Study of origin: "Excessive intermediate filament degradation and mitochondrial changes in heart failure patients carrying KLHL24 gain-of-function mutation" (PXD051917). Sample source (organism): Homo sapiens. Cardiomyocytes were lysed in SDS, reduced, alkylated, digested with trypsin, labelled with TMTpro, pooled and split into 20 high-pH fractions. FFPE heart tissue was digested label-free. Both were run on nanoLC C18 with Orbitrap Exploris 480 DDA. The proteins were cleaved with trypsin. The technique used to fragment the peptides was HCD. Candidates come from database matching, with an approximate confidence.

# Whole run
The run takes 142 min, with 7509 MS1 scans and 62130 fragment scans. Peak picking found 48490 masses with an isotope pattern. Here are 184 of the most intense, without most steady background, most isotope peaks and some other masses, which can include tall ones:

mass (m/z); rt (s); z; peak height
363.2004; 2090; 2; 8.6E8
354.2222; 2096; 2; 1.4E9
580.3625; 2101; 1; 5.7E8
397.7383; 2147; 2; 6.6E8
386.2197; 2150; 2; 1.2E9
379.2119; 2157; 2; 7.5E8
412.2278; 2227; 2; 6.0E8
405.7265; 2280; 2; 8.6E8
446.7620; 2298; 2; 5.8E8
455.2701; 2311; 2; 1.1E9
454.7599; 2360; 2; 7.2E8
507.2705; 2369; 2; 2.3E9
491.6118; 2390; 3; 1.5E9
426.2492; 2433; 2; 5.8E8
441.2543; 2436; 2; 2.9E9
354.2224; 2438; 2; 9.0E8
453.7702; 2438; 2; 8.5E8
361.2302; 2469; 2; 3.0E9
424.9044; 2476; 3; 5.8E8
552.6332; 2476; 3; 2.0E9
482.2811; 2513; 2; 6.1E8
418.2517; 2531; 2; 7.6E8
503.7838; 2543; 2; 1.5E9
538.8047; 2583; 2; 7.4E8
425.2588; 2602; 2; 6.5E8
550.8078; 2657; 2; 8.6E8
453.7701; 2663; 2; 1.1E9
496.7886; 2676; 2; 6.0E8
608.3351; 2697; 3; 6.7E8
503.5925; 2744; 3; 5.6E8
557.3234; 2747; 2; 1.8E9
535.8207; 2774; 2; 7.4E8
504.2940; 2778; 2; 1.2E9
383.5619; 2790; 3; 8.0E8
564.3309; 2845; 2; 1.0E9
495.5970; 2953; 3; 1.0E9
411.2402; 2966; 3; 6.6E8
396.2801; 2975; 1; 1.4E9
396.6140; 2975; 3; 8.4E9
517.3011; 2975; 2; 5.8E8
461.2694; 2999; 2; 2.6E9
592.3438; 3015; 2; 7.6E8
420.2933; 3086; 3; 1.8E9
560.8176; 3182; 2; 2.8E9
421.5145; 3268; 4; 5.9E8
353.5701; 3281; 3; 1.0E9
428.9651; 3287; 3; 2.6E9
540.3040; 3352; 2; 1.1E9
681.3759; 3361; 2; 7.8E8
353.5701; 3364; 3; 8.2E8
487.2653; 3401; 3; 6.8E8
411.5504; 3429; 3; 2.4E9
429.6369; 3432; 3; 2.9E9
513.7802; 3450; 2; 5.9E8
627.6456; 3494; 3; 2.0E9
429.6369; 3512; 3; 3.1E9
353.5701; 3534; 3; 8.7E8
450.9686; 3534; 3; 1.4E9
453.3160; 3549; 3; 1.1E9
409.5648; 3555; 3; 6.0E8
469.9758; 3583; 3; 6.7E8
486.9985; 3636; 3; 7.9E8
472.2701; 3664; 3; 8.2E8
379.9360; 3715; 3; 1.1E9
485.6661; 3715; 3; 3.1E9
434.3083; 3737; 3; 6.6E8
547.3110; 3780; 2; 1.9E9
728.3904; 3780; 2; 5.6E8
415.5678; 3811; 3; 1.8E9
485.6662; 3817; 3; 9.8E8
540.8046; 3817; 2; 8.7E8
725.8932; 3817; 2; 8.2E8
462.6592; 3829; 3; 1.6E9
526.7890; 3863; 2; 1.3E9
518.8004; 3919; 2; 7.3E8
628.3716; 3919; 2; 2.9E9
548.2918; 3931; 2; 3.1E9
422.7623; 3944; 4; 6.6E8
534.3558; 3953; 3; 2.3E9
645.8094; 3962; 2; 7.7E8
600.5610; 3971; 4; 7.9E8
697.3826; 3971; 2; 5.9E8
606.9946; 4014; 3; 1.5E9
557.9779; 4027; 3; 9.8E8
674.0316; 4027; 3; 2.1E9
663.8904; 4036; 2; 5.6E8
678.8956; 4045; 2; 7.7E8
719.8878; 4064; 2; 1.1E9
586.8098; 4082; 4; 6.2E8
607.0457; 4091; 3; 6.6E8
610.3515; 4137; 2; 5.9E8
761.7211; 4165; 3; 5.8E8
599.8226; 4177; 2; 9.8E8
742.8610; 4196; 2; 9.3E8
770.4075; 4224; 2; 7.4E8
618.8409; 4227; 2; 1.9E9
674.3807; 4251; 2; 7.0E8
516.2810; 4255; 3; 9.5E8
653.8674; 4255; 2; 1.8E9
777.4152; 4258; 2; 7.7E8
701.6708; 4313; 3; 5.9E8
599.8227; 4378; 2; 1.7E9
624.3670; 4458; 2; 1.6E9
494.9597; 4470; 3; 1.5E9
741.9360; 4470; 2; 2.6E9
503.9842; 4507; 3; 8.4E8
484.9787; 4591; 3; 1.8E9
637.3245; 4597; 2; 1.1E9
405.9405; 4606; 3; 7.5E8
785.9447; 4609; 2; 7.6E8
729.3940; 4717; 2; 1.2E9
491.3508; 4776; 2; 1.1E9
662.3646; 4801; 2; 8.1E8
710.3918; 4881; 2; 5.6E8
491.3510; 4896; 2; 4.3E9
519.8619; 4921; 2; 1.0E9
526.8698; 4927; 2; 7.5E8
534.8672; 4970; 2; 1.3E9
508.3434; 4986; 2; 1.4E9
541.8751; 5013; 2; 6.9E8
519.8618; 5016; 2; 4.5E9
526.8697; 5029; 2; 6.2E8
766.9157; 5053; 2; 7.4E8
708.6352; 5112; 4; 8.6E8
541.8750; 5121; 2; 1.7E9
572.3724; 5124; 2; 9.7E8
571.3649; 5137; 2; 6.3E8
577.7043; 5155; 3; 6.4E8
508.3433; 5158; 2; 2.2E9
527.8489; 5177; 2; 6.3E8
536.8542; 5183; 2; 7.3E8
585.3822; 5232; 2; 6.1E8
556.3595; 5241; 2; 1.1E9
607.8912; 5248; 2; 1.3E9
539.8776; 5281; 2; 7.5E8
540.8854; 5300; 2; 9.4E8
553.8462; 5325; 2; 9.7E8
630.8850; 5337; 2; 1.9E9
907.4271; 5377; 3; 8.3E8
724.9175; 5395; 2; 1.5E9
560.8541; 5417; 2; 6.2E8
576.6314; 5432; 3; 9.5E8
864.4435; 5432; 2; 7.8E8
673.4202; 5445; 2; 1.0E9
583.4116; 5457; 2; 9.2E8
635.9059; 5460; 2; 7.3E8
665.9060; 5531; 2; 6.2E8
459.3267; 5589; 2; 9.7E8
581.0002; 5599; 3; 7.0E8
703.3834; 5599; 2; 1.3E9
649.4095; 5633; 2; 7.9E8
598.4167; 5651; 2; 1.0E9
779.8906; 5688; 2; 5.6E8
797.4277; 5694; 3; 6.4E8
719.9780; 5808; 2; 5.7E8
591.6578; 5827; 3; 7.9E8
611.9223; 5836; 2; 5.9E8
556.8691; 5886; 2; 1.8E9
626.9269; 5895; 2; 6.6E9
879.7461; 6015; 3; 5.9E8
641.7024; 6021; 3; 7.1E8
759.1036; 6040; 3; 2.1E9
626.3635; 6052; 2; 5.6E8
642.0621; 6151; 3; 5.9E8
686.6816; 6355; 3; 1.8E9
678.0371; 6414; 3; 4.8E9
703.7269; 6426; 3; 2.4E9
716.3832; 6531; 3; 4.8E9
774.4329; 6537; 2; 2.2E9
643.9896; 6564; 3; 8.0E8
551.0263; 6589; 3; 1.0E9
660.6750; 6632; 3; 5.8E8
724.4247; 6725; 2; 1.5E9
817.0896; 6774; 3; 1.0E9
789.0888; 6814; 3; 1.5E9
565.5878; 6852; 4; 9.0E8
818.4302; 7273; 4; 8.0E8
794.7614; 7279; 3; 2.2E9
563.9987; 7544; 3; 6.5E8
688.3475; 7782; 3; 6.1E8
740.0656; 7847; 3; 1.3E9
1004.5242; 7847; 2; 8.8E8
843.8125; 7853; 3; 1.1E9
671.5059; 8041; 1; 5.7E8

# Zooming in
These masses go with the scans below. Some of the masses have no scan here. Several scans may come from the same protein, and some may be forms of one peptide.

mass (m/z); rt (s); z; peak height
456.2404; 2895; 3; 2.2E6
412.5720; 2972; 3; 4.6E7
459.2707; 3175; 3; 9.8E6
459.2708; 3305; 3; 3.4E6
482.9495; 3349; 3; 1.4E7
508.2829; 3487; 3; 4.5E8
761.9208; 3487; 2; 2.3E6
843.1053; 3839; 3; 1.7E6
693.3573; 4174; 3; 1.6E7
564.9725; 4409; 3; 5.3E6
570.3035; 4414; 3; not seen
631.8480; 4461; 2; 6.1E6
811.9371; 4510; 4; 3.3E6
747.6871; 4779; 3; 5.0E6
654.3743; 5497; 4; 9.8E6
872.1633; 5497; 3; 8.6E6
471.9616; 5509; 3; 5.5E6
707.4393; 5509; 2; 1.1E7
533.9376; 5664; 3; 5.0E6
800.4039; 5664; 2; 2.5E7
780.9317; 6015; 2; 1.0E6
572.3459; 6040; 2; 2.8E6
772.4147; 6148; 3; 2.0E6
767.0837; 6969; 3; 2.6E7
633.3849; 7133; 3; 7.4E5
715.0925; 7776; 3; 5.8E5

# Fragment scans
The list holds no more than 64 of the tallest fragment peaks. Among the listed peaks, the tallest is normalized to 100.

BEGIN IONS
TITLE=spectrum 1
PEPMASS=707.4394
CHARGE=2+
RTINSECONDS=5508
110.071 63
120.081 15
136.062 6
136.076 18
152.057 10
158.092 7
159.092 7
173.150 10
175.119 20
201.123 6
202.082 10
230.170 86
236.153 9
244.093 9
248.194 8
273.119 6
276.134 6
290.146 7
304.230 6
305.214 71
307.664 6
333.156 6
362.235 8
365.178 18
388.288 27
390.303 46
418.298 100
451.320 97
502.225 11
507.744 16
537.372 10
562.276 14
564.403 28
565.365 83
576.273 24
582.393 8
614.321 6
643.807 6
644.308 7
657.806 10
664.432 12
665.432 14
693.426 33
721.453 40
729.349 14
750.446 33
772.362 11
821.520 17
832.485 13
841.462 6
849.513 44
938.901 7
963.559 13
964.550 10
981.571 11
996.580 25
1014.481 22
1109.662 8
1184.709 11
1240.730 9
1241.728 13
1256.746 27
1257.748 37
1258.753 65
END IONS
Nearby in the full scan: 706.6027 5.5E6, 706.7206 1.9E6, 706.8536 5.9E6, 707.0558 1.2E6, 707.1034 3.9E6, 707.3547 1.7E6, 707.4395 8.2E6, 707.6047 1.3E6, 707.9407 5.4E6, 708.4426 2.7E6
Ion assignments: 120.081 is immonium F | 276.134 is int(FQ) | 305.214 is whole tag | 333.156 is int(FQG) | 390.303 is a1 | 418.298 is b1 | 451.320 is y1 | 537.372 is a2 | 565.365 is b2 | 664.432 is y3 | 665.432 is a3 | 693.426 is b3 | 721.453 is y4 | 750.446 is b4 | 821.520 is a5 | 832.485 is b5-NH3 | 849.513 is b5 | 963.559 is b6 | 996.580 is y6
Sequence: (+304.21)-LFQGVNK(+304.21)
P(correct): 0.99
From: GRB10-interacting GYF protein 2 (GIGYF2, Q6Y7W6)

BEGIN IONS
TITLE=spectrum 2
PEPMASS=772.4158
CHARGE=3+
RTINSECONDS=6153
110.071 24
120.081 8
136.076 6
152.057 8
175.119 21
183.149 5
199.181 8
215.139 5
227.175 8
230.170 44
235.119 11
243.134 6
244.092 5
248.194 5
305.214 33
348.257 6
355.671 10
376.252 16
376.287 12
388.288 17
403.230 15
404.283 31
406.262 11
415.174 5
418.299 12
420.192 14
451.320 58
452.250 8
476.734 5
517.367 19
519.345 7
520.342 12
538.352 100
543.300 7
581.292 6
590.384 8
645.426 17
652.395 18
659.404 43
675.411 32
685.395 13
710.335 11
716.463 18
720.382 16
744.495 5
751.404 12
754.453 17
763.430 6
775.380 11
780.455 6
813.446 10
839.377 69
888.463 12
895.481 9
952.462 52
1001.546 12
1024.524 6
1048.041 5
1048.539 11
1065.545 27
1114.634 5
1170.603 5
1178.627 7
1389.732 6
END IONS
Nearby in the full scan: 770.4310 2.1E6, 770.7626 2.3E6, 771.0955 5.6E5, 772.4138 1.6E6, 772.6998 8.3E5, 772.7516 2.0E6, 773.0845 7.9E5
Ion assignments: 305.214 is whole tag | 451.320 is y1 | 452.250 is b1 | 520.342 is y2-H2O | 538.352 is y2 | 581.292 is b2 | 652.395 is y3 | 710.335 is b3 | 763.430 is y4-NH3 | 775.380 is b4-CH4SO | 780.455 is y4 | 839.377 is b4 | 888.463 is b5-CH4SO | 895.481 is y5 | 952.462 is b5 | 1001.546 is b6-CH4SO | 1024.524 is y6 | 1065.545 is b6 | 1114.634 is b7-CH4SO | 1178.627 is b7
Sequence: (+304.21)-M(+15.99)EEEILLLEDQNSK(+304.21)
P(correct): 0.99
From: Myosin-10 (MYH10, P35580)

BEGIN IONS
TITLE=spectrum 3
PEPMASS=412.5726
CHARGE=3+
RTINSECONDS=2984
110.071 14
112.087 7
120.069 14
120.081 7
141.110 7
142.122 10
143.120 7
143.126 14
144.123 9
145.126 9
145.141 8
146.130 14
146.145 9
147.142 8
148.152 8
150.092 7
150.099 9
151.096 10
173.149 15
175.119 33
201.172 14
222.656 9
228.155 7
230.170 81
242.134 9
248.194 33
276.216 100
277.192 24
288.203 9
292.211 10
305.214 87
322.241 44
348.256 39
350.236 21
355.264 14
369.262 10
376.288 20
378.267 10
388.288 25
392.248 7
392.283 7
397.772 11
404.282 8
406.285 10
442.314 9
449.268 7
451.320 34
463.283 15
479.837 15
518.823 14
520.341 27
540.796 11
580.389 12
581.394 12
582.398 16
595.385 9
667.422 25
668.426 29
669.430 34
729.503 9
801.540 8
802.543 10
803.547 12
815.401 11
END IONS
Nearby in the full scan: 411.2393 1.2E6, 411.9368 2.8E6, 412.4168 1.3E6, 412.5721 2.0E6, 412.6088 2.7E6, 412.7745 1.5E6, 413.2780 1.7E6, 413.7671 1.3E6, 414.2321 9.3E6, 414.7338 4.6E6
Ion assignments: 112.087 is immonium R-NH3 | 175.119 is y1 | 222.656 is y3(2+) | 288.203 is y2 | 305.214 is whole tag | 376.288 is a1 | 404.282 is b1 | 815.401 is y7-NH3
Sequence: (+304.21)-VSEGDRLR
P(correct): 0.90
From: Myosin-10 (MYH10, P35580)

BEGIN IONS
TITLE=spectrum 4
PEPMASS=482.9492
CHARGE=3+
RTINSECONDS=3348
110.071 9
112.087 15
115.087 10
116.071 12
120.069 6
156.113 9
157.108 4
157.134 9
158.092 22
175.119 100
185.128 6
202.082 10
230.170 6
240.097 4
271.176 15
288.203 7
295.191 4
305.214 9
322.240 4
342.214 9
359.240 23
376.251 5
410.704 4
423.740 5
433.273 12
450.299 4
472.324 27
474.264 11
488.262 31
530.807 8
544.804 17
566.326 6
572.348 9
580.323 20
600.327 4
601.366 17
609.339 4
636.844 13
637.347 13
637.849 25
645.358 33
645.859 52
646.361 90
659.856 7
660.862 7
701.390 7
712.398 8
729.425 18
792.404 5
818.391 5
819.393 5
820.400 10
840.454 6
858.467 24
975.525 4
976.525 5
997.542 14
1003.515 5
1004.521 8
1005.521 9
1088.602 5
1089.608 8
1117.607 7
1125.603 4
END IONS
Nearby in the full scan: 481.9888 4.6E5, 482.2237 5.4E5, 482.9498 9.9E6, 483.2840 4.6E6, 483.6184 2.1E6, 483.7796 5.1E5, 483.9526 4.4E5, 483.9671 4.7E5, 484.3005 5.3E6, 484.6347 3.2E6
Ion assignments: 112.087 is immonium R-NH3 | 157.108 is y1-H2O | 157.134 is int(IA-CO) | 158.092 is y1-NH3 | 175.119 is y1 | 185.128 is int(IA) | 271.176 is y2-NH3 | 288.203 is y2 | 295.191 is b2(2+) | 305.214 is whole tag | 342.214 is y3-NH3 | 359.240 is y3 | 423.740 is b4(2+) | 433.273 is b1 | 472.324 is y4 | 488.262 is b5(2+) | 544.804 is b6(2+) | 572.348 is b2-NH3 | 580.323 is b7(2+) | 601.366 is y5 | 701.390 is b3-NH3 | 712.398 is y6-NH3 | 729.425 is y6 | 840.454 is y7-H2O | 858.467 is y7 | 975.525 is b5 | 976.525 is b5 M+1 | 997.542 is y8-NH3 | 1088.602 is b6
Sequence: (+304.21)-QREQEIALR
P(correct): 0.99
From: GRB10-interacting GYF protein 2 (GIGYF2, Q6Y7W6)

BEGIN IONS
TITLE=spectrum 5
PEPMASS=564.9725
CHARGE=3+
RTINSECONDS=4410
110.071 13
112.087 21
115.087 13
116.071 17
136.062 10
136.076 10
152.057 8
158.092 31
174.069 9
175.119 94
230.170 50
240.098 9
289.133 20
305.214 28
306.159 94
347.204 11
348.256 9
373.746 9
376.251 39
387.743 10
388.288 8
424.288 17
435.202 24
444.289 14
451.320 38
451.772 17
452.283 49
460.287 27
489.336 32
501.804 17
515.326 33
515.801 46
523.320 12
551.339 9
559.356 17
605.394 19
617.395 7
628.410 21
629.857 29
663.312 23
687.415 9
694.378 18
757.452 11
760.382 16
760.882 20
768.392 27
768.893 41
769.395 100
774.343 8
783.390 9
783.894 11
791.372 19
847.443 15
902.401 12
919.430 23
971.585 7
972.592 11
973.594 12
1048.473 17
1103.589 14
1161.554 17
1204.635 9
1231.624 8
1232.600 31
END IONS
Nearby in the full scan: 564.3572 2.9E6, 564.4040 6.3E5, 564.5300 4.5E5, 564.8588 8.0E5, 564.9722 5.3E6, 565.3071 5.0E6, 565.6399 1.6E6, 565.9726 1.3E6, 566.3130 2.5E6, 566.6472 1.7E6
Ion assignments: 112.087 is immonium R-NH3 | 158.092 is y1-NH3 | 175.119 is y1 | 289.133 is y2-NH3 | 305.214 is whole tag | 306.159 is y2 | 387.743 is b4(2+) | 435.202 is y3 | 451.772 is b5(2+) | 515.326 is b2-NH3 | 515.801 is b6(2+) | 628.410 is b3-NH3 | 629.857 is b8(2+) | 663.312 is y5 | 694.378 is b9(2+) | 757.452 is b4-NH3 | 774.343 is y6-NH3 | 791.372 is y6 | 902.401 is y7-NH3 | 919.430 is y7 | 1048.473 is y8 | 1161.554 is y9 | 1232.600 is y10
Sequence: (+304.21)-RALEQQVEEMR
P(correct): 0.99
From: Myosin-10 (MYH10, P35580)

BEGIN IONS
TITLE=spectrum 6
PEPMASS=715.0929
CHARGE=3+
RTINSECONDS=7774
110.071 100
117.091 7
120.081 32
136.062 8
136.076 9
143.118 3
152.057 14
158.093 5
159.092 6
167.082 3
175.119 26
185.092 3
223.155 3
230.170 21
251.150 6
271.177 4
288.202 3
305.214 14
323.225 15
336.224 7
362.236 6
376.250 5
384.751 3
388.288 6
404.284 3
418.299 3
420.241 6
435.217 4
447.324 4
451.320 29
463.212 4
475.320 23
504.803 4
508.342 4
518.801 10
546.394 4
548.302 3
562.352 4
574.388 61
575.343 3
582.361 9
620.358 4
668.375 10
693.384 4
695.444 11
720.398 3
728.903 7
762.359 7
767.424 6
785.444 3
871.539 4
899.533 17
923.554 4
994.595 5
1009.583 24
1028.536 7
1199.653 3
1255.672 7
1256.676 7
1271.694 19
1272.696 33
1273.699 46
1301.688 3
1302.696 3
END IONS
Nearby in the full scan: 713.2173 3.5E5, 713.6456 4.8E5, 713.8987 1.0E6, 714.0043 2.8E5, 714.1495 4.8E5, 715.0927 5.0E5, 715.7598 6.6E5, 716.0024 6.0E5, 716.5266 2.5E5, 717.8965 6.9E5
Ion assignments: 110.071 is immonium H | 223.155 is int(HL-CO) | 251.150 is int(HL) | 305.214 is whole tag | 362.236 is b1 | 447.324 is a2 | 451.320 is y1 | 463.212 is int(PPMH) | 475.320 is b2 | 518.801 is b7(2+) | 546.394 is a3 | 574.388 is b3 | 575.343 is b8(2+) | 582.361 is y2 | 668.375 is b10(2+) | 695.444 is y3 | 785.444 is y11(2+) | 871.539 is a6 | 899.533 is b6 | 923.554 is y5 | 994.595 is y6
Sequence: (+304.21)-GLVPPMHLADILMK(+304.21)
P(correct): 0.99
From: Protein RRP5 homolog (PDCD11, Q14690)

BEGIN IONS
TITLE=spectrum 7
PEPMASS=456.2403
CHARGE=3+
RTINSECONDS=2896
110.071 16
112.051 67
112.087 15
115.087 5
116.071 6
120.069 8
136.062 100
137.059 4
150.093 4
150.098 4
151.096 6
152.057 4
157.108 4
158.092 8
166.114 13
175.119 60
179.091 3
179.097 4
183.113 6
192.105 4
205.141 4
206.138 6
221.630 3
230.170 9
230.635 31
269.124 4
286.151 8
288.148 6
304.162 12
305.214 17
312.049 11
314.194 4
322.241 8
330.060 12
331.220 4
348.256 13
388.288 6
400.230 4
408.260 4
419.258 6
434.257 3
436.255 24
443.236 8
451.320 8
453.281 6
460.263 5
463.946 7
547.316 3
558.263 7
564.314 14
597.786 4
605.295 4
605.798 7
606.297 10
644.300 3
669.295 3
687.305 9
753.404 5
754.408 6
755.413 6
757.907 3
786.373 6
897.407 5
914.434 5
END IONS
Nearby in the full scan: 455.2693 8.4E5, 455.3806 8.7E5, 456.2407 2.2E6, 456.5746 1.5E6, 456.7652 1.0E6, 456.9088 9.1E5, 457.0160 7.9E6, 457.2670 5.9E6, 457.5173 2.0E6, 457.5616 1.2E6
Ion assignments: 112.087 is immonium R-NH3 | 157.108 is y1-H2O | 158.092 is y1-NH3 | 166.114 is y2(2+) | 175.119 is y1 | 221.630 is y3-H2O(2+) | 230.635 is y3(2+) | 288.148 is y4(2+) | 305.214 is whole tag | 314.194 is y2-NH3 | 331.220 is y2 | 408.260 is a1 | 436.255 is b1 | 443.236 is y3-NH3 | 460.263 is y3 | 558.263 is y4-NH3 | 564.314 is b2 | 687.305 is y5-NH3 | 786.373 is y6-NH3 | 914.434 is y7-NH3
Sequence: (+304.21)-MQVEDERR
P(correct): 0.99
From: Myosin-10 (MYH10, P35580)

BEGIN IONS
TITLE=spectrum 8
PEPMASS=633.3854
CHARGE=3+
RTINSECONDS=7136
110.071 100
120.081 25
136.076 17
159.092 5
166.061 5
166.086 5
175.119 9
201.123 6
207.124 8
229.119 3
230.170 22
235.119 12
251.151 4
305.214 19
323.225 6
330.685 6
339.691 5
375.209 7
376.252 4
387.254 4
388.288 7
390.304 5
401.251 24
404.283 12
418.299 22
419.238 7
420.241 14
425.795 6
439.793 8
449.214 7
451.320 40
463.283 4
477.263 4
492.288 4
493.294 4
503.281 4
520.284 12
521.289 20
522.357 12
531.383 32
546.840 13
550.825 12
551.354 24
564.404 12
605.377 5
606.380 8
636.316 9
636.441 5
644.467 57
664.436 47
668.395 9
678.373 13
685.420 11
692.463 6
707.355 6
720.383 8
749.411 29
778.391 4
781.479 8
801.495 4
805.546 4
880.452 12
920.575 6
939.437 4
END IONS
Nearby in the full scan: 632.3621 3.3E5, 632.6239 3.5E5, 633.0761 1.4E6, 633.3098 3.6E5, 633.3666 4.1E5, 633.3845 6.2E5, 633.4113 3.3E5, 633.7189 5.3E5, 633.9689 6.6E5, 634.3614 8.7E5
Ion assignments: 110.071 is immonium H | 120.081 is immonium F | 136.076 is immonium Y | 201.123 is int(DI-CO) | 229.119 is int(DI) | 251.151 is int(LH) | 305.214 is whole tag | 401.251 is b4(2+) | 404.283 is b1 | 451.320 is y1 | 522.357 is y2 | 550.825 is b7(2+) | 551.354 is b2 | 636.441 is a3 | 664.436 is b3 | 668.395 is y3-NH3 | 685.420 is y3 | 781.479 is y4-NH3 | 801.495 is b4
Sequence: (+304.21)-VFLHLADIYAK(+304.21)
P(correct): 0.99
From: Protein RRP5 homolog (PDCD11, Q14690)

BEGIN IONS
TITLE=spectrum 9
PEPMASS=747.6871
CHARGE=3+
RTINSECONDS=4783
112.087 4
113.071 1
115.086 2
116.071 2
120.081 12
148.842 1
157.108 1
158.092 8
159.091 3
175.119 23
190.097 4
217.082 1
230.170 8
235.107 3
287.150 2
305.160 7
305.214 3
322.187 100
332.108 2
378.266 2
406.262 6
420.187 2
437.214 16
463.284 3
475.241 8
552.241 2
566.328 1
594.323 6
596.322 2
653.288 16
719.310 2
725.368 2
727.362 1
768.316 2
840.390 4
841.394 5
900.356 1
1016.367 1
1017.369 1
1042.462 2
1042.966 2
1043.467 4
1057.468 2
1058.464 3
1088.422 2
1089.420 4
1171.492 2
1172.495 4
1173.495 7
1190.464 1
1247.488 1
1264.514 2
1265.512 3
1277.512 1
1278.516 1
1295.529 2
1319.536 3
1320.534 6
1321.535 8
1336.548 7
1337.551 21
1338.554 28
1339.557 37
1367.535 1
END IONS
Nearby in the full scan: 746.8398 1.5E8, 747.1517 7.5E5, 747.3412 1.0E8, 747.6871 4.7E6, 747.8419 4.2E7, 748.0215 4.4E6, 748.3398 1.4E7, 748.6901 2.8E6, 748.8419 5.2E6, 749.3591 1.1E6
Ion assignments: 112.087 is immonium R-NH3 | 120.081 is immonium F | 157.108 is y1-H2O | 158.092 is y1-NH3 | 159.091 is immonium W | 175.119 is y1 | 305.214 is whole tag | 475.241 is y4 | 719.310 is y6
Sequence: (+304.21)-IFREEQNGEDEDGGWR
P(correct): 0.60
From: GRB10-interacting GYF protein 2 (GIGYF2, Q6Y7W6), if the peptide is right
Apparently also in the isolation window: (+304.21)-TGMMDTDDFR, charge 2, m/z 746.84; its peaks: 322.187 is y2 | 437.214 is y3 | 463.284 is b2 | 552.241 is y4 | 594.323 is b3 | 653.288 is y5 | 725.368 is b4 | 768.316 is y6 | 840.390 is b5 | 1171.492 is b8

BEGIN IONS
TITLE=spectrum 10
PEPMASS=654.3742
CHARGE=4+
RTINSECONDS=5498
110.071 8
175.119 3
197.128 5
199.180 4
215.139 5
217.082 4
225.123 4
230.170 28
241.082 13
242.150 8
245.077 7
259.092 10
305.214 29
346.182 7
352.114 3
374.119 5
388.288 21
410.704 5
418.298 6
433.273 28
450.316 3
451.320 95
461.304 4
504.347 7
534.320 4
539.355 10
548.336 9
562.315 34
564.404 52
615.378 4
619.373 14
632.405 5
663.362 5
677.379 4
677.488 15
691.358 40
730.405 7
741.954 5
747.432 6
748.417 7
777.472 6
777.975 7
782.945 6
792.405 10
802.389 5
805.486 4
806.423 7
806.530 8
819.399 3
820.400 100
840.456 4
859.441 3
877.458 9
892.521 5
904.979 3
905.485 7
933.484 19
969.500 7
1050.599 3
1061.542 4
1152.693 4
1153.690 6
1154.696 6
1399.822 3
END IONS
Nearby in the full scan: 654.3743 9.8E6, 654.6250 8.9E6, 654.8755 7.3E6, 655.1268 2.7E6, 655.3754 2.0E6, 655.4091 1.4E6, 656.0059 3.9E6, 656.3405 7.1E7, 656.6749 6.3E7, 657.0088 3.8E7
Ion assignments: 217.082 is int(DE-CO) | 241.082 is int(EE-H2O) | 242.150 is int(LQ) | 245.077 is int(DE) | 259.092 is int(EE) | 305.214 is whole tag | 374.119 is int(DEE) | 433.273 is b1 | 451.320 is y1 | 504.347 is int(AK(+304.21)) | 534.320 is a2 | 548.336 is int(K(+304.21)D) | 562.315 is b2 | 564.404 is y2 | 619.373 is int(AK(+304.21)D) | 632.405 is int(QAK(+304.21)) | 663.362 is a3 | 677.379 is int(K(+304.21)DE) | 677.488 is y3 | 691.358 is b3 | 741.954 is y7(2+) | 747.432 is int(QAK(+304.21)D) | 748.417 is int(AK(+304.21)DE) | 777.472 is y8(2+) | 777.975 is y8(2+) M+1 | 782.945 is b8(2+) | 792.405 is a4 | 802.389 is b4-H2O | 806.423 is int(K(+304.21)DEE) | 806.530 is y4 | 820.400 is b4 | 840.456 is b9(2+) | 904.979 is b10(2+) | 905.485 is a5 | 933.484 is b5 | 969.500 is b11(2+) | 1050.599 is y6 | 1061.542 is b6
Sequence: (+304.21)-QEEELQAK(+304.21)DEELLK(+304.21)
P(correct): 0.99
From: Myosin-10 (MYH10, P35580)

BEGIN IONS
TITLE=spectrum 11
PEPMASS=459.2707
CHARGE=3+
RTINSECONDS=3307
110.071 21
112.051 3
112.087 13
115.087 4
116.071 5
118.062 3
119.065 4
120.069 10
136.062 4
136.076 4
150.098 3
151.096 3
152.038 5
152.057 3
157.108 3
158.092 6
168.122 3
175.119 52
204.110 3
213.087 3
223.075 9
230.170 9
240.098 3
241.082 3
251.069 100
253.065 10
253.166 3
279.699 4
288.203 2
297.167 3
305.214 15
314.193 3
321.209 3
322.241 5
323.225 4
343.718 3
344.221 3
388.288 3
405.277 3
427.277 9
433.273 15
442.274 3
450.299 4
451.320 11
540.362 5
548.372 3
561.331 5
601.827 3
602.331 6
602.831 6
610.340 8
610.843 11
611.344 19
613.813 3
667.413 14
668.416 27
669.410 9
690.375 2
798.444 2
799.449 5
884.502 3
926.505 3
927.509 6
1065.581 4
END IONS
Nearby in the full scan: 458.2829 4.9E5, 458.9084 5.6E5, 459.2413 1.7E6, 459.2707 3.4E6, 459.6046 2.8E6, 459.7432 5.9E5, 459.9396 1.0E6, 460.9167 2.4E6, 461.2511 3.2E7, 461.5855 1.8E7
Ion assignments: 112.087 is immonium R-NH3 | 157.108 is y1-H2O | 158.092 is y1-NH3 | 175.119 is y1 | 305.214 is whole tag | 314.193 is y2-NH3 | 343.718 is y5(2+) | 405.277 is a1 | 427.277 is y3-NH3 | 433.273 is b1 | 540.362 is y4-NH3 | 561.331 is b2 | 668.416 is y5-H2O | 669.410 is y5-NH3 | 690.375 is b3 | 798.444 is y6-NH3 | 926.505 is y7-NH3
Sequence: (+304.21)-QQEEILRR
P(correct): 0.99
From: GRB10-interacting GYF protein 2 (GIGYF2, Q6Y7W6)

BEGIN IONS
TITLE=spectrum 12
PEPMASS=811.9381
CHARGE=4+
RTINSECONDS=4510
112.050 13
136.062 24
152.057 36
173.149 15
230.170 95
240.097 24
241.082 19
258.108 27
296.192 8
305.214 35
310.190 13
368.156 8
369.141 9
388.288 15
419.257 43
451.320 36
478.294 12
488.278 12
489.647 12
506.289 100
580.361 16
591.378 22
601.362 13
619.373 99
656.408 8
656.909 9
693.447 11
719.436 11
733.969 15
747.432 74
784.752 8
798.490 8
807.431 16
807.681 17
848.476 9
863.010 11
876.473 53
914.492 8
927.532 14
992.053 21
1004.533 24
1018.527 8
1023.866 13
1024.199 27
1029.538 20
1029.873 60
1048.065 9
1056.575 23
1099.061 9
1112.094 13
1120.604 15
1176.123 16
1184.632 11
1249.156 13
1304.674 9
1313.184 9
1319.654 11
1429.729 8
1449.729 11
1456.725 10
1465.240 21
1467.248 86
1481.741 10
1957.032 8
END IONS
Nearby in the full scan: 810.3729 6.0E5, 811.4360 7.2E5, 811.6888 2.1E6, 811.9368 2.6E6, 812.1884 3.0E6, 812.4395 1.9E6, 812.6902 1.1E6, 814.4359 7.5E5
Ion assignments: 240.097 is int(QE-H2O) | 258.108 is int(QE) | 305.214 is whole tag | 419.257 is b1 | 451.320 is y1 | 478.294 is a2 | 488.278 is b2-H2O | 489.647 is y7(3+) | 506.289 is b2 | 580.361 is y2 | 591.378 is a3 | 601.362 is b3-H2O | 619.373 is b3 | 693.447 is y3 | 719.436 is a4 | 733.969 is y7(2+) | 747.432 is b4 | 798.490 is y8(2+) | 807.431 is parent-NH3(4+) | 807.681 is parent-NH3(4+) M+1 | 848.476 is a5 | 863.010 is y9(2+) | 876.473 is b5 | 927.532 is y10(2+) | 992.053 is y11(2+) | 1004.533 is b6 | 1048.065 is y12-NH3(2+) | 1056.575 is y12(2+) | 1112.094 is y13-NH3(2+) | 1120.604 is y13(2+) | 1176.123 is y14-NH3(2+) | 1184.632 is y14(2+) | 1249.156 is y15(2+) | 1304.674 is y16-NH3(2+) | 1313.184 is y16(2+)
Sequence: (+304.21)-NSLQEQQEEEEEARK(+304.21)NLEK(+304.21) selected as M+1
P(correct): 0.99
From: Myosin-10 (MYH10, P35580)

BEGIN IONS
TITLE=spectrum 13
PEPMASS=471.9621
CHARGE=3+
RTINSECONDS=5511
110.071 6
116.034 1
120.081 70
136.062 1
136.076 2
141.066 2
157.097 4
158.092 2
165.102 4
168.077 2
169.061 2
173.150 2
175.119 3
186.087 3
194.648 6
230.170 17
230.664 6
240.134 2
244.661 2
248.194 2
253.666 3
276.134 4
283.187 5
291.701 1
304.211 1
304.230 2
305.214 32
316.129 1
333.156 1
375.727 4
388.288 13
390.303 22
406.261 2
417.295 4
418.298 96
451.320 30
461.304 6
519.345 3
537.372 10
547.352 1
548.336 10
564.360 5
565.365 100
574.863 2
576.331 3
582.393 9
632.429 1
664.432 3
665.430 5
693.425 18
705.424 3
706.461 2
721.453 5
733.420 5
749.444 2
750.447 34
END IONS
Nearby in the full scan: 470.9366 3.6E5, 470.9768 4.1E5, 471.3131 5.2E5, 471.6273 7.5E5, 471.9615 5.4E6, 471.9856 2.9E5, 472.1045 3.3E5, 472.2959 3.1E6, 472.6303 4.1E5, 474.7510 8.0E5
The same neutral mass as scan 1, in a different charge state and at about the same time. Recurring here: scan 1's b1, b2, b3, b4, y1, y3 and y4.
Ion assignments: 120.081 is immonium F | 157.097 is int(GV) | 158.092 is int(QG-CO) | 186.087 is int(QG) | 276.134 is int(FQ) | 283.187 is y2(2+) | 305.214 is whole tag | 333.156 is int(FQG) | 390.303 is a1 | 418.298 is b1 | 451.320 is y1 | 537.372 is a2 | 547.352 is b2-H2O | 548.336 is y2-NH3 | 565.365 is b2 | 664.432 is y3 | 665.430 is a3 | 693.425 is b3 | 721.453 is y4 | 733.420 is b4-NH3 | 750.447 is b4
Sequence: (+304.21)-LFQGVNK(+304.21)
P(correct): 0.99
From: GRB10-interacting GYF protein 2 (GIGYF2, Q6Y7W6)

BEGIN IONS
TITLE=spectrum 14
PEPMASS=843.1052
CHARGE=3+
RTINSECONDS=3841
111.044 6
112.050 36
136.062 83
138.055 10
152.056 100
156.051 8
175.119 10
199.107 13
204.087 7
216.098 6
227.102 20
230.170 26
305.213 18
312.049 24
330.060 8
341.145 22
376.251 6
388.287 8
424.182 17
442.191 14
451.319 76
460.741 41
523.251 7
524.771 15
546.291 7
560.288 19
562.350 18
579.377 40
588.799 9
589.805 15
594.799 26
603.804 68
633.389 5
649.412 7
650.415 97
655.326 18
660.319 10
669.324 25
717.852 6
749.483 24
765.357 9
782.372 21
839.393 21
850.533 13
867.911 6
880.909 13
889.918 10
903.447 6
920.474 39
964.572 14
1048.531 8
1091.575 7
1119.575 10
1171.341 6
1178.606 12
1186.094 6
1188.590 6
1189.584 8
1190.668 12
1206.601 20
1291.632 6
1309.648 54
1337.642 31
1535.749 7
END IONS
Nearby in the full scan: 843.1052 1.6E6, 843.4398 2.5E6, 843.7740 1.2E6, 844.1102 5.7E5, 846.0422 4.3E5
Ion assignments: 199.107 is int(PE-CO) | 216.098 is int(NT) | 227.102 is int(PE) | 305.213 is whole tag | 341.145 is int(PEN) | 442.191 is int(PENT) | 451.319 is y1 | 460.741 is b5(2+) | 524.771 is b6(2+) | 560.288 is b7(2+) | 562.350 is y2-NH3 | 579.377 is y2 | 594.799 is b8-H2O(2+) | 603.804 is b8(2+) | 633.389 is y3-NH3 | 650.415 is y3 | 660.319 is b9-H2O(2+) | 669.324 is b9(2+) | 717.852 is b10(2+) | 749.483 is y4 | 782.372 is b11(2+) | 839.393 is b12(2+) | 850.533 is y5 | 880.909 is b13-H2O(2+) | 889.918 is b13(2+) | 903.447 is b5-NH3 | 920.474 is b5 | 964.572 is y6 | 1048.531 is b6 | 1091.575 is a7 | 1119.575 is b7 | 1178.606 is a8 | 1188.590 is b8-H2O | 1189.584 is b8-NH3 | 1190.668 is y8 | 1206.601 is b8 | 1309.648 is a9 | 1337.642 is b9
Sequence: (+304.21)-ERNTDQASMPENTVAQK(+304.21)
P(correct): 0.99
From: Myosin-10 (MYH10, P35580)

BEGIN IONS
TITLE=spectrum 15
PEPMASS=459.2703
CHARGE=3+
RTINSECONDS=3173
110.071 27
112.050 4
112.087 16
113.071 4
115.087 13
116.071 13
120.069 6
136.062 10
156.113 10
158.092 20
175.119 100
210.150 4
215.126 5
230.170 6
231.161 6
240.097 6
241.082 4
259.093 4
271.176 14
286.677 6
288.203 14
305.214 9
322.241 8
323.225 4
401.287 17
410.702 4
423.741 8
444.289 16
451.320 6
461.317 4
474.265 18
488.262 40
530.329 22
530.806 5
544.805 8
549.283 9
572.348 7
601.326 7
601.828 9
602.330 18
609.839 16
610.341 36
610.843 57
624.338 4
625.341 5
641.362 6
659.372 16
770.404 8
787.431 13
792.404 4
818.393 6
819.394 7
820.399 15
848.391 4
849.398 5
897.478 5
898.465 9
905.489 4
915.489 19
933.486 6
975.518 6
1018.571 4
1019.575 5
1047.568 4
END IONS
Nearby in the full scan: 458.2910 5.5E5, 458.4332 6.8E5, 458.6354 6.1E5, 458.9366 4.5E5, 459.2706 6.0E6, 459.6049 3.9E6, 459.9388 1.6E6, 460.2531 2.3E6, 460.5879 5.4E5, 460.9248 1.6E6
Ion assignments: 112.087 is immonium R-NH3 | 158.092 is y1-NH3 | 175.119 is y1 | 231.161 is b1(2+) | 241.082 is int(EE-H2O) | 259.093 is int(EE) | 271.176 is y2-NH3 | 286.677 is b2-NH3(2+) | 288.203 is y2 | 305.214 is whole tag | 401.287 is y3 | 423.741 is b4(2+) | 461.317 is b1 | 488.262 is b5(2+) | 530.329 is y4 | 544.805 is b6(2+) | 572.348 is b2-NH3 | 641.362 is y5-H2O | 659.372 is y5 | 770.404 is y6-NH3 | 787.431 is y6 | 897.478 is y7-H2O | 898.465 is y7-NH3 | 915.489 is y7 | 975.518 is b5
Sequence: (+304.21)-RQQEEILR
P(correct): 0.99
From: GRB10-interacting GYF protein 2 (GIGYF2, Q6Y7W6)

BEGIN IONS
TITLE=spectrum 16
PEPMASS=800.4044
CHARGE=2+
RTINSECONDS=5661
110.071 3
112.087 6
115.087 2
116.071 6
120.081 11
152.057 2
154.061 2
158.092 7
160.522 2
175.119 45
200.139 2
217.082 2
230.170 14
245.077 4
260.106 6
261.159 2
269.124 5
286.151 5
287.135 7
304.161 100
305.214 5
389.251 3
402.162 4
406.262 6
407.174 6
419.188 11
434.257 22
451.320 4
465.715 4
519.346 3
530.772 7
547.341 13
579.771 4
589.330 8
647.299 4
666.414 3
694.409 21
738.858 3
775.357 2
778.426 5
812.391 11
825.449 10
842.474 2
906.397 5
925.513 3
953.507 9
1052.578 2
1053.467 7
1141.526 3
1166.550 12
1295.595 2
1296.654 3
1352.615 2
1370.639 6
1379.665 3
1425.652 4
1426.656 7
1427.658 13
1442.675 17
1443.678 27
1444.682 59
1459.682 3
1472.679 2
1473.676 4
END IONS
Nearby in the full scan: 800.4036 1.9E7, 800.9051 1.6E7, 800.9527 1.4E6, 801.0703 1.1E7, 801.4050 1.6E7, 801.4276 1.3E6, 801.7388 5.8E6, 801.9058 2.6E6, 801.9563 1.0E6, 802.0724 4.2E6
Ion assignments: 112.087 is immonium R-NH3 | 120.081 is immonium F | 158.092 is y1-NH3 | 175.119 is y1 | 217.082 is int(ED-CO) | 245.077 is int(ED) | 260.106 is int(MQ) | 261.159 is int(IF) | 286.151 is y2-H2O | 287.135 is y2-NH3 | 304.161 is y2 | 305.214 is whole tag | 402.162 is y3-NH3 | 406.262 is a1 | 407.174 is int(FMQ) | 419.188 is y3 | 434.257 is b1 | 519.346 is a2 | 547.341 is b2 | 647.299 is y5 | 666.414 is a3 | 694.409 is b3 | 775.357 is y6 | 825.449 is b4 | 906.397 is y7 | 925.513 is a5 | 953.507 is b5 | 1052.578 is b6 | 1053.467 is y8 | 1166.550 is y9 | 1296.654 is b8
Sequence: (+304.21)-EIFMQVEDER
P(correct): 0.99
From: Myosin-10 (MYH10, P35580)

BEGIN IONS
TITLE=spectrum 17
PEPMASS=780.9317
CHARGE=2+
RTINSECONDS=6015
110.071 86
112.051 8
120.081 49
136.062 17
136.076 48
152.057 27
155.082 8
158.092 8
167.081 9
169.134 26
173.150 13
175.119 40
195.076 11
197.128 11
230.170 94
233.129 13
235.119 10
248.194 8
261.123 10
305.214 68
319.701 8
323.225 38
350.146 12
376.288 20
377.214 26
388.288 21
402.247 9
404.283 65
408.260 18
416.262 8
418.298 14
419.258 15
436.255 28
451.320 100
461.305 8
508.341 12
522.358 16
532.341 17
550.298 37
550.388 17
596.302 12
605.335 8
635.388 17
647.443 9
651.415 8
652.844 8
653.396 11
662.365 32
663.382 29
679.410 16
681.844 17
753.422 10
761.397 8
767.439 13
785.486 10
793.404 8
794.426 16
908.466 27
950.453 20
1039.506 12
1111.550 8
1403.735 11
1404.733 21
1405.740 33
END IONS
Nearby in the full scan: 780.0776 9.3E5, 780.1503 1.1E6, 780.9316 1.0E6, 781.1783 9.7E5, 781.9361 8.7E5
Ion assignments: 305.214 is whole tag | 408.260 is a1 | 436.255 is b1 | 451.320 is y1 | 522.358 is y2 | 550.298 is b2 | 635.388 is a3 | 653.396 is y3 | 663.382 is b3 | 767.439 is y4 | 794.426 is b4 | 908.466 is b5 | 1039.506 is b6
Sequence: (+304.21)-MNLMNMAK(+304.21)
P(correct): 0.99
From: Protein RUFY3 (RUFY3, Q7L099)

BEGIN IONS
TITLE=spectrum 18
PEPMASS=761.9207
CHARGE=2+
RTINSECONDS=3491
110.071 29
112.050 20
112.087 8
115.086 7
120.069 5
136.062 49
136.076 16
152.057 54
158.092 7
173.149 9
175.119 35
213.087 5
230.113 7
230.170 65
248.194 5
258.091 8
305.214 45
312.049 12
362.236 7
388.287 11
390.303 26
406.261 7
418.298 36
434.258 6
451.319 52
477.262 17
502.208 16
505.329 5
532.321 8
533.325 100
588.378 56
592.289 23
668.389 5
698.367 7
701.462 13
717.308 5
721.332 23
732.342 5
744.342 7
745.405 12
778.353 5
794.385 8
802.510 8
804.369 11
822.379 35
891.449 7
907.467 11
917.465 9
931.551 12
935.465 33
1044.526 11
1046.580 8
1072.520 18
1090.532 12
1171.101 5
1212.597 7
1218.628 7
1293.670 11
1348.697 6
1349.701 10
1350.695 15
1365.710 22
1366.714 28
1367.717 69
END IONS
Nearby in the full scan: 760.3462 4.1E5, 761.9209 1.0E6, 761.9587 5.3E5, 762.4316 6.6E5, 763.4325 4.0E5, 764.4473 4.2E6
Ion assignments: 110.071 is immonium H | 305.214 is whole tag | 362.236 is b1 | 451.319 is y1 | 477.262 is b2 | 588.378 is y2 | 592.289 is b3 | 701.462 is y3 | 721.332 is b4 | 794.385 is a5 | 802.510 is y4 | 804.369 is b5-H2O | 822.379 is b5 | 907.467 is a6 | 931.551 is y5 | 935.465 is b6 | 1044.526 is a7 | 1046.580 is y6 | 1072.520 is b7
Sequence: (+304.21)-GDDETLHK(+304.21)
P(correct): 0.99
From: Myosin-10 (MYH10, P35580)

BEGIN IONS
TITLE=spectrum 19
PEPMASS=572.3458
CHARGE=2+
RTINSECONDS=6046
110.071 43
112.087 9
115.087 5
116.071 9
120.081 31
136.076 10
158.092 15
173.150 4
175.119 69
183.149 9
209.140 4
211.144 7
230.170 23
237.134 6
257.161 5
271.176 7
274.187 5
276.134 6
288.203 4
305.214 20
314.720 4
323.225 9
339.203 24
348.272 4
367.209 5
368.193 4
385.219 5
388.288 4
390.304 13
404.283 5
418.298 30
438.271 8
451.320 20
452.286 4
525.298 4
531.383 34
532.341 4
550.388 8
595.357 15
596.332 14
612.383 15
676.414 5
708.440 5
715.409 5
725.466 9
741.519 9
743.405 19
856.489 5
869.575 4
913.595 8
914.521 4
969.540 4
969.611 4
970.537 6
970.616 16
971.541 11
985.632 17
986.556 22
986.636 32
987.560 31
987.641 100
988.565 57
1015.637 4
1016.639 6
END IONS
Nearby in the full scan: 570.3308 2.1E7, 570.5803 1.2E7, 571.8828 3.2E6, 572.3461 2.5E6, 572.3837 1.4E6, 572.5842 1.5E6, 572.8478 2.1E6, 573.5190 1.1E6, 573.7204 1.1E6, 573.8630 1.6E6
Ion assignments: 112.087 is immonium R-NH3 | 120.081 is immonium F | 136.076 is immonium Y | 158.092 is y1-NH3 | 175.119 is y1 | 271.176 is y2-NH3 | 276.134 is int(GAF) | 288.203 is y2 | 305.214 is whole tag | 525.298 is b2 | 596.332 is b3 | 676.414 is y6 | 715.409 is a4 | 743.405 is b4 | 856.489 is b5
Sequence: (+304.21)-YGAFLLR
P(correct): 0.98
From: Protein RRP5 homolog (PDCD11, Q14690)

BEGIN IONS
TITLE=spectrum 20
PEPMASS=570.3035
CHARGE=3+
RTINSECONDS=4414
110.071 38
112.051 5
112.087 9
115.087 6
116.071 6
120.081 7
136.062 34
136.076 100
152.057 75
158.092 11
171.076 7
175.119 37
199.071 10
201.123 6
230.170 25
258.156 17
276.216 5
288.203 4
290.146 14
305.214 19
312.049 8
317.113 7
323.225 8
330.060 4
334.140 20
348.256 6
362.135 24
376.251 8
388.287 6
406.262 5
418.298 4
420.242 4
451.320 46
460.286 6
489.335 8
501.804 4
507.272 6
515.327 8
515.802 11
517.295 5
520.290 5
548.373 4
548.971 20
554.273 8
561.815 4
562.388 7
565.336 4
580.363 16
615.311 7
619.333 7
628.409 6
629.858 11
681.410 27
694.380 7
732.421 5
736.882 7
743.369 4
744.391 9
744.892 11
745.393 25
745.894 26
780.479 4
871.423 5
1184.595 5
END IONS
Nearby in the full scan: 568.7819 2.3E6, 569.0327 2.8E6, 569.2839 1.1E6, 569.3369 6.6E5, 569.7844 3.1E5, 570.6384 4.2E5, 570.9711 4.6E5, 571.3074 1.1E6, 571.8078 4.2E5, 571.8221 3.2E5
Against scan 5, this peptide measures about 15.99 Da heavier. The peaks in common include that scan's b6(2+), b8(2+), b9(2+) and y1.
Ion assignments: 112.087 is immonium R-NH3 | 158.092 is y1-NH3 | 175.119 is y1 | 258.156 is y2-CH4SO | 305.214 is whole tag | 323.225 is b3(2+) | 515.327 is b2-NH3 | 515.802 is b6(2+) | 548.971 is parent-CH4SO(3+) | 565.336 is b7(2+) | 615.311 is y5-CH4SO | 628.409 is b3-NH3 | 629.858 is b8(2+) | 694.380 is b9(2+) | 743.369 is y6-CH4SO | 871.423 is y7-CH4SO | 1184.595 is y10-CH4SO
Sequence: (+304.21)-RALEQQVEEM(+15.99)R
P(correct): 0.90
From: Myosin-10 (MYH10, P35580)

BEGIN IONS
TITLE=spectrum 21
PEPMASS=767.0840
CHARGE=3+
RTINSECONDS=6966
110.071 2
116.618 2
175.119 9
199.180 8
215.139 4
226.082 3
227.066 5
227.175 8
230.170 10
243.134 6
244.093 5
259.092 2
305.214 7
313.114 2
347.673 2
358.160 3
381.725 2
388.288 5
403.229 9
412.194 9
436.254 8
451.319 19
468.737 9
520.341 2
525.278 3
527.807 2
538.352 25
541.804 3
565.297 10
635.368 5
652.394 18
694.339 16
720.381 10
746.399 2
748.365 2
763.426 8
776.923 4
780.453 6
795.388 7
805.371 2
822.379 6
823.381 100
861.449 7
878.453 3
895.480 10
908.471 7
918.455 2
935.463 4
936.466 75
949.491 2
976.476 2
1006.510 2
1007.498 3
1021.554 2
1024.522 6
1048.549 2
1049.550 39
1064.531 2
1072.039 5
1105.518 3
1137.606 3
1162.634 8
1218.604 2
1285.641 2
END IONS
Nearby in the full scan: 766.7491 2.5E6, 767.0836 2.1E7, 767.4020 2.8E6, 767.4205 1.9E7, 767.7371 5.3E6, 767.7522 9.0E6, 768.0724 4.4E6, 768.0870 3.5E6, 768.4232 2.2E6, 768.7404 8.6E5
Compared with scan 2, the neutral mass is about 16.00 Da lighter. The peaks in common include that scan's y1, y2, y3, y4, y5 and y6. Moved by the same mass: scan 2's b1 to 436.254, b2 to 565.297, b3 to 694.339, b4 to 823.381, b5 to 936.466.
Ion assignments: 199.180 is int(IL-CO) | 215.139 is int(EI-CO) | 227.175 is int(IL) | 243.134 is int(EI) | 244.093 is int(DQ) | 259.092 is int(EE) | 305.214 is whole tag | 358.160 is int(LED) | 381.725 is y4-H2O(2+) | 436.254 is b1 | 451.319 is y1 | 520.341 is y2-H2O | 538.352 is y2 | 565.297 is b2 | 635.368 is y3-NH3 | 652.394 is y3 | 694.339 is b3 | 763.426 is y4-NH3 | 780.453 is y4 | 795.388 is a4 | 805.371 is b4-H2O | 823.381 is b4 | 878.453 is y5-NH3 | 895.480 is y5 | 908.471 is a5 | 918.455 is b5-H2O | 936.466 is b5 | 1006.510 is y6-H2O | 1007.498 is y6-NH3 | 1021.554 is a6 | 1024.522 is y6 | 1049.550 is b6 | 1137.606 is y7 | 1162.634 is b7
Sequence: (+304.21)-MEEEILLLEDQNSK(+304.21)
P(correct): 0.99
From: Myosin-10 (MYH10, P35580)
Apparently also in the isolation window: (+304.21)-HRLQNEIEDLMVDVER, charge 3, m/z 767.40; its peaks: 175.119 is y1 | 403.229 is y3 | 748.365 is y6 | 861.449 is y7 | 976.476 is y8 | 1105.518 is y9 | 1218.604 is y10

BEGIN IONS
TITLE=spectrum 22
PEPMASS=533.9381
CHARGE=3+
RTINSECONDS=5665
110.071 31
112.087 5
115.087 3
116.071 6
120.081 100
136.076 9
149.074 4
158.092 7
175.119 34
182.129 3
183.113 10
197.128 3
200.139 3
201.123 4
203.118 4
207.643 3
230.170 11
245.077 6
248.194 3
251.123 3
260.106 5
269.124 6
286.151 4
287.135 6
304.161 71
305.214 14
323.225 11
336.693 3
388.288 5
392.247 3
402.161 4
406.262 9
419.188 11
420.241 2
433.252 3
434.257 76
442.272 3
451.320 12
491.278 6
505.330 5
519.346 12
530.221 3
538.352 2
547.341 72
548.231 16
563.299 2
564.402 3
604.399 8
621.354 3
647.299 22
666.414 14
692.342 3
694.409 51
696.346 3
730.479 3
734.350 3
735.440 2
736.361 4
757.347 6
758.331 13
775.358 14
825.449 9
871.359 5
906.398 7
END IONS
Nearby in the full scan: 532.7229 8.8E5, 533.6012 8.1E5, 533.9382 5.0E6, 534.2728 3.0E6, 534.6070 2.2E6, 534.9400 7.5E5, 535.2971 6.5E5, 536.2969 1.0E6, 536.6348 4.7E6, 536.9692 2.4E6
Same neutral mass as scan 16, at another charge and at about the same time. Shared peaks include scan 16's b3, b4, y1, y2, y3, y5, y6 and y7.
Ion assignments: 112.087 is immonium R-NH3 | 120.081 is immonium F | 158.092 is y1-NH3 | 175.119 is y1 | 245.077 is int(ED) | 260.106 is int(MQ) | 286.151 is y2-H2O | 287.135 is y2-NH3 | 304.161 is y2 | 305.214 is whole tag | 402.161 is y3-NH3 | 406.262 is a1 | 419.188 is y3 | 434.257 is b1 | 519.346 is a2 | 530.221 is y4-H2O | 547.341 is b2 | 548.231 is y4 | 647.299 is y5 | 666.414 is a3 | 694.409 is b3 | 757.347 is y6-H2O | 758.331 is y6-NH3 | 775.358 is y6 | 825.449 is b4 | 906.398 is y7
Sequence: (+304.21)-EIFMQVEDER
P(correct): 0.99
From: Myosin-10 (MYH10, P35580)

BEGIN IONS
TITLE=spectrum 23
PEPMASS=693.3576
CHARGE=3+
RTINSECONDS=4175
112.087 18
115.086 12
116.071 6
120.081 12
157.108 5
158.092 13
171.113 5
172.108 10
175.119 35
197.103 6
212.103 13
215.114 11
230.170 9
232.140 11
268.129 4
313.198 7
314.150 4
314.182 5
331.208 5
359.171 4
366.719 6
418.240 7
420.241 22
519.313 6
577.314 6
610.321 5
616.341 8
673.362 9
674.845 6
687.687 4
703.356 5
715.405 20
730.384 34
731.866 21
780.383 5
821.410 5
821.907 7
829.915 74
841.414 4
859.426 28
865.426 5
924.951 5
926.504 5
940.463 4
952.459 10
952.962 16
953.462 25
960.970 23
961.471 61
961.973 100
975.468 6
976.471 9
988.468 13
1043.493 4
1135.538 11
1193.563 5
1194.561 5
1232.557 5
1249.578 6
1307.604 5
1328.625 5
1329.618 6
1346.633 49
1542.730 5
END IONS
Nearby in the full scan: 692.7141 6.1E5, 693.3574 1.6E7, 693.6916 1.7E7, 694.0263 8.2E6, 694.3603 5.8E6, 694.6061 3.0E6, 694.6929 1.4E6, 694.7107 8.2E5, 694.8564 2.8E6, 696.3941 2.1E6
Ion assignments: 112.087 is immonium R-NH3 | 120.081 is immonium F | 157.108 is y1-H2O | 158.092 is y1-NH3 | 175.119 is y1 | 212.103 is int(PN) | 215.114 is y2-NH3 | 232.140 is y2 | 313.198 is y3-H2O | 314.182 is y3-NH3 | 331.208 is y3 | 359.171 is int(PNF) | 366.719 is b4(2+) | 418.240 is y4 | 420.241 is b1 | 519.313 is b2 | 610.321 is b8(2+) | 616.341 is y6 | 673.362 is y7 | 674.845 is b9(2+) | 687.687 is parent-NH3(3+) | 703.356 is b10(2+) | 715.405 is b4-NH3 | 730.384 is y8 | 731.866 is b11(2+) | 821.410 is y16-NH3(2+) | 821.907 is b13-H2O(2+) | 829.915 is y16(2+) | 841.414 is y9-H2O | 859.426 is y9 | 865.426 is b14-H2O(2+) | 926.504 is b6-NH3 | 988.468 is y10 | 1135.538 is y11 | 1232.557 is y12-NH3 | 1249.578 is y12 | 1328.625 is y13-H2O | 1329.618 is y13-NH3 | 1346.633 is y13
Sequence: (+304.21)-DVGRPNFEEGGPTSVGR
P(correct): 0.99
From: GRB10-interacting GYF protein 2 (GIGYF2, Q6Y7W6)

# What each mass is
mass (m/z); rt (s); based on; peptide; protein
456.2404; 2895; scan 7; (+304.21)-MQVEDERR; MYH10
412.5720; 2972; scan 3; (+304.21)-VSEGDRLR; MYH10
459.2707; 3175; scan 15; (+304.21)-RQQEEILR; GIGYF2
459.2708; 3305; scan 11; (+304.21)-QQEEILRR; GIGYF2
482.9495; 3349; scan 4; (+304.21)-QREQEIALR; GIGYF2
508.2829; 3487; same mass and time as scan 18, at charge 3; (+304.21)-GDDETLHK(+304.21); MYH10
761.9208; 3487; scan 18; (+304.21)-GDDETLHK(+304.21); MYH10
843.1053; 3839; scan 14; (+304.21)-ERNTDQASMPENTVAQK(+304.21); MYH10
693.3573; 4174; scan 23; (+304.21)-DVGRPNFEEGGPTSVGR; GIGYF2
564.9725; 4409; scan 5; (+304.21)-RALEQQVEEMR; MYH10
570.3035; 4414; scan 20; (+304.21)-RALEQQVEEM(+15.99)R; MYH10
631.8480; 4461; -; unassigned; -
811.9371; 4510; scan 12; (+304.21)-NSLQEQQEEEEEARK(+304.21)NLEK(+304.21) selected as M+1; MYH10
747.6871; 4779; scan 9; (+304.21)-IFREEQNGEDEDGGWR (uncertain); GIGYF2, if the peptide is right
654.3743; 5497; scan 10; (+304.21)-QEEELQAK(+304.21)DEELLK(+304.21); MYH10
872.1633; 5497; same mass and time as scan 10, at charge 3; (+304.21)-QEEELQAK(+304.21)DEELLK(+304.21); MYH10
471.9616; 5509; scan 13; (+304.21)-LFQGVNK(+304.21); GIGYF2
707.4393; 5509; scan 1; (+304.21)-LFQGVNK(+304.21); GIGYF2
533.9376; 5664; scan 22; (+304.21)-EIFMQVEDER; MYH10
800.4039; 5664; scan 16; (+304.21)-EIFMQVEDER; MYH10
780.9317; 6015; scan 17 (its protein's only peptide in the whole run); (+304.21)-MNLMNMAK(+304.21); RUFY3 (rests on one peptide)
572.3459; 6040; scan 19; (+304.21)-YGAFLLR; PDCD11
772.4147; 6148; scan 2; (+304.21)-M(+15.99)EEEILLLEDQNSK(+304.21); MYH10
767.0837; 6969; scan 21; (+304.21)-MEEEILLLEDQNSK(+304.21); MYH10
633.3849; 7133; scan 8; (+304.21)-VFLHLADIYAK(+304.21); PDCD11
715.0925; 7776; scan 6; (+304.21)-GLVPPMHLADILMK(+304.21); PDCD11

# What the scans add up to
- Scans 1, 4, 11, 13, 15 and 23: 5 peptides of GRB10-interacting GYF protein 2 (GIGYF2, Q6Y7W6). These scans cover residues 176-192, 763-771, 797-805 and 1124-1130 of its 1299 residues. Scan 9 may belong here too.
- Scans 2, 3, 5, 7, 10, 12, 14, 16, 18, 20, 21 and 22: 9 peptides of Myosin-10 (MYH10, P35580). These scans cover residues 364-380, 850-863, 983-996, 1099-1106, 1268-1275, 1346-1364, 1535-1545 and 1853-1863 of its 1976 residues.
- Scans 6, 8 and 19: 3 peptides of Protein RRP5 homolog (PDCD11, Q14690). These scans cover residues 478-491, 1693-1703 and 1731-1737 of its 1871 residues.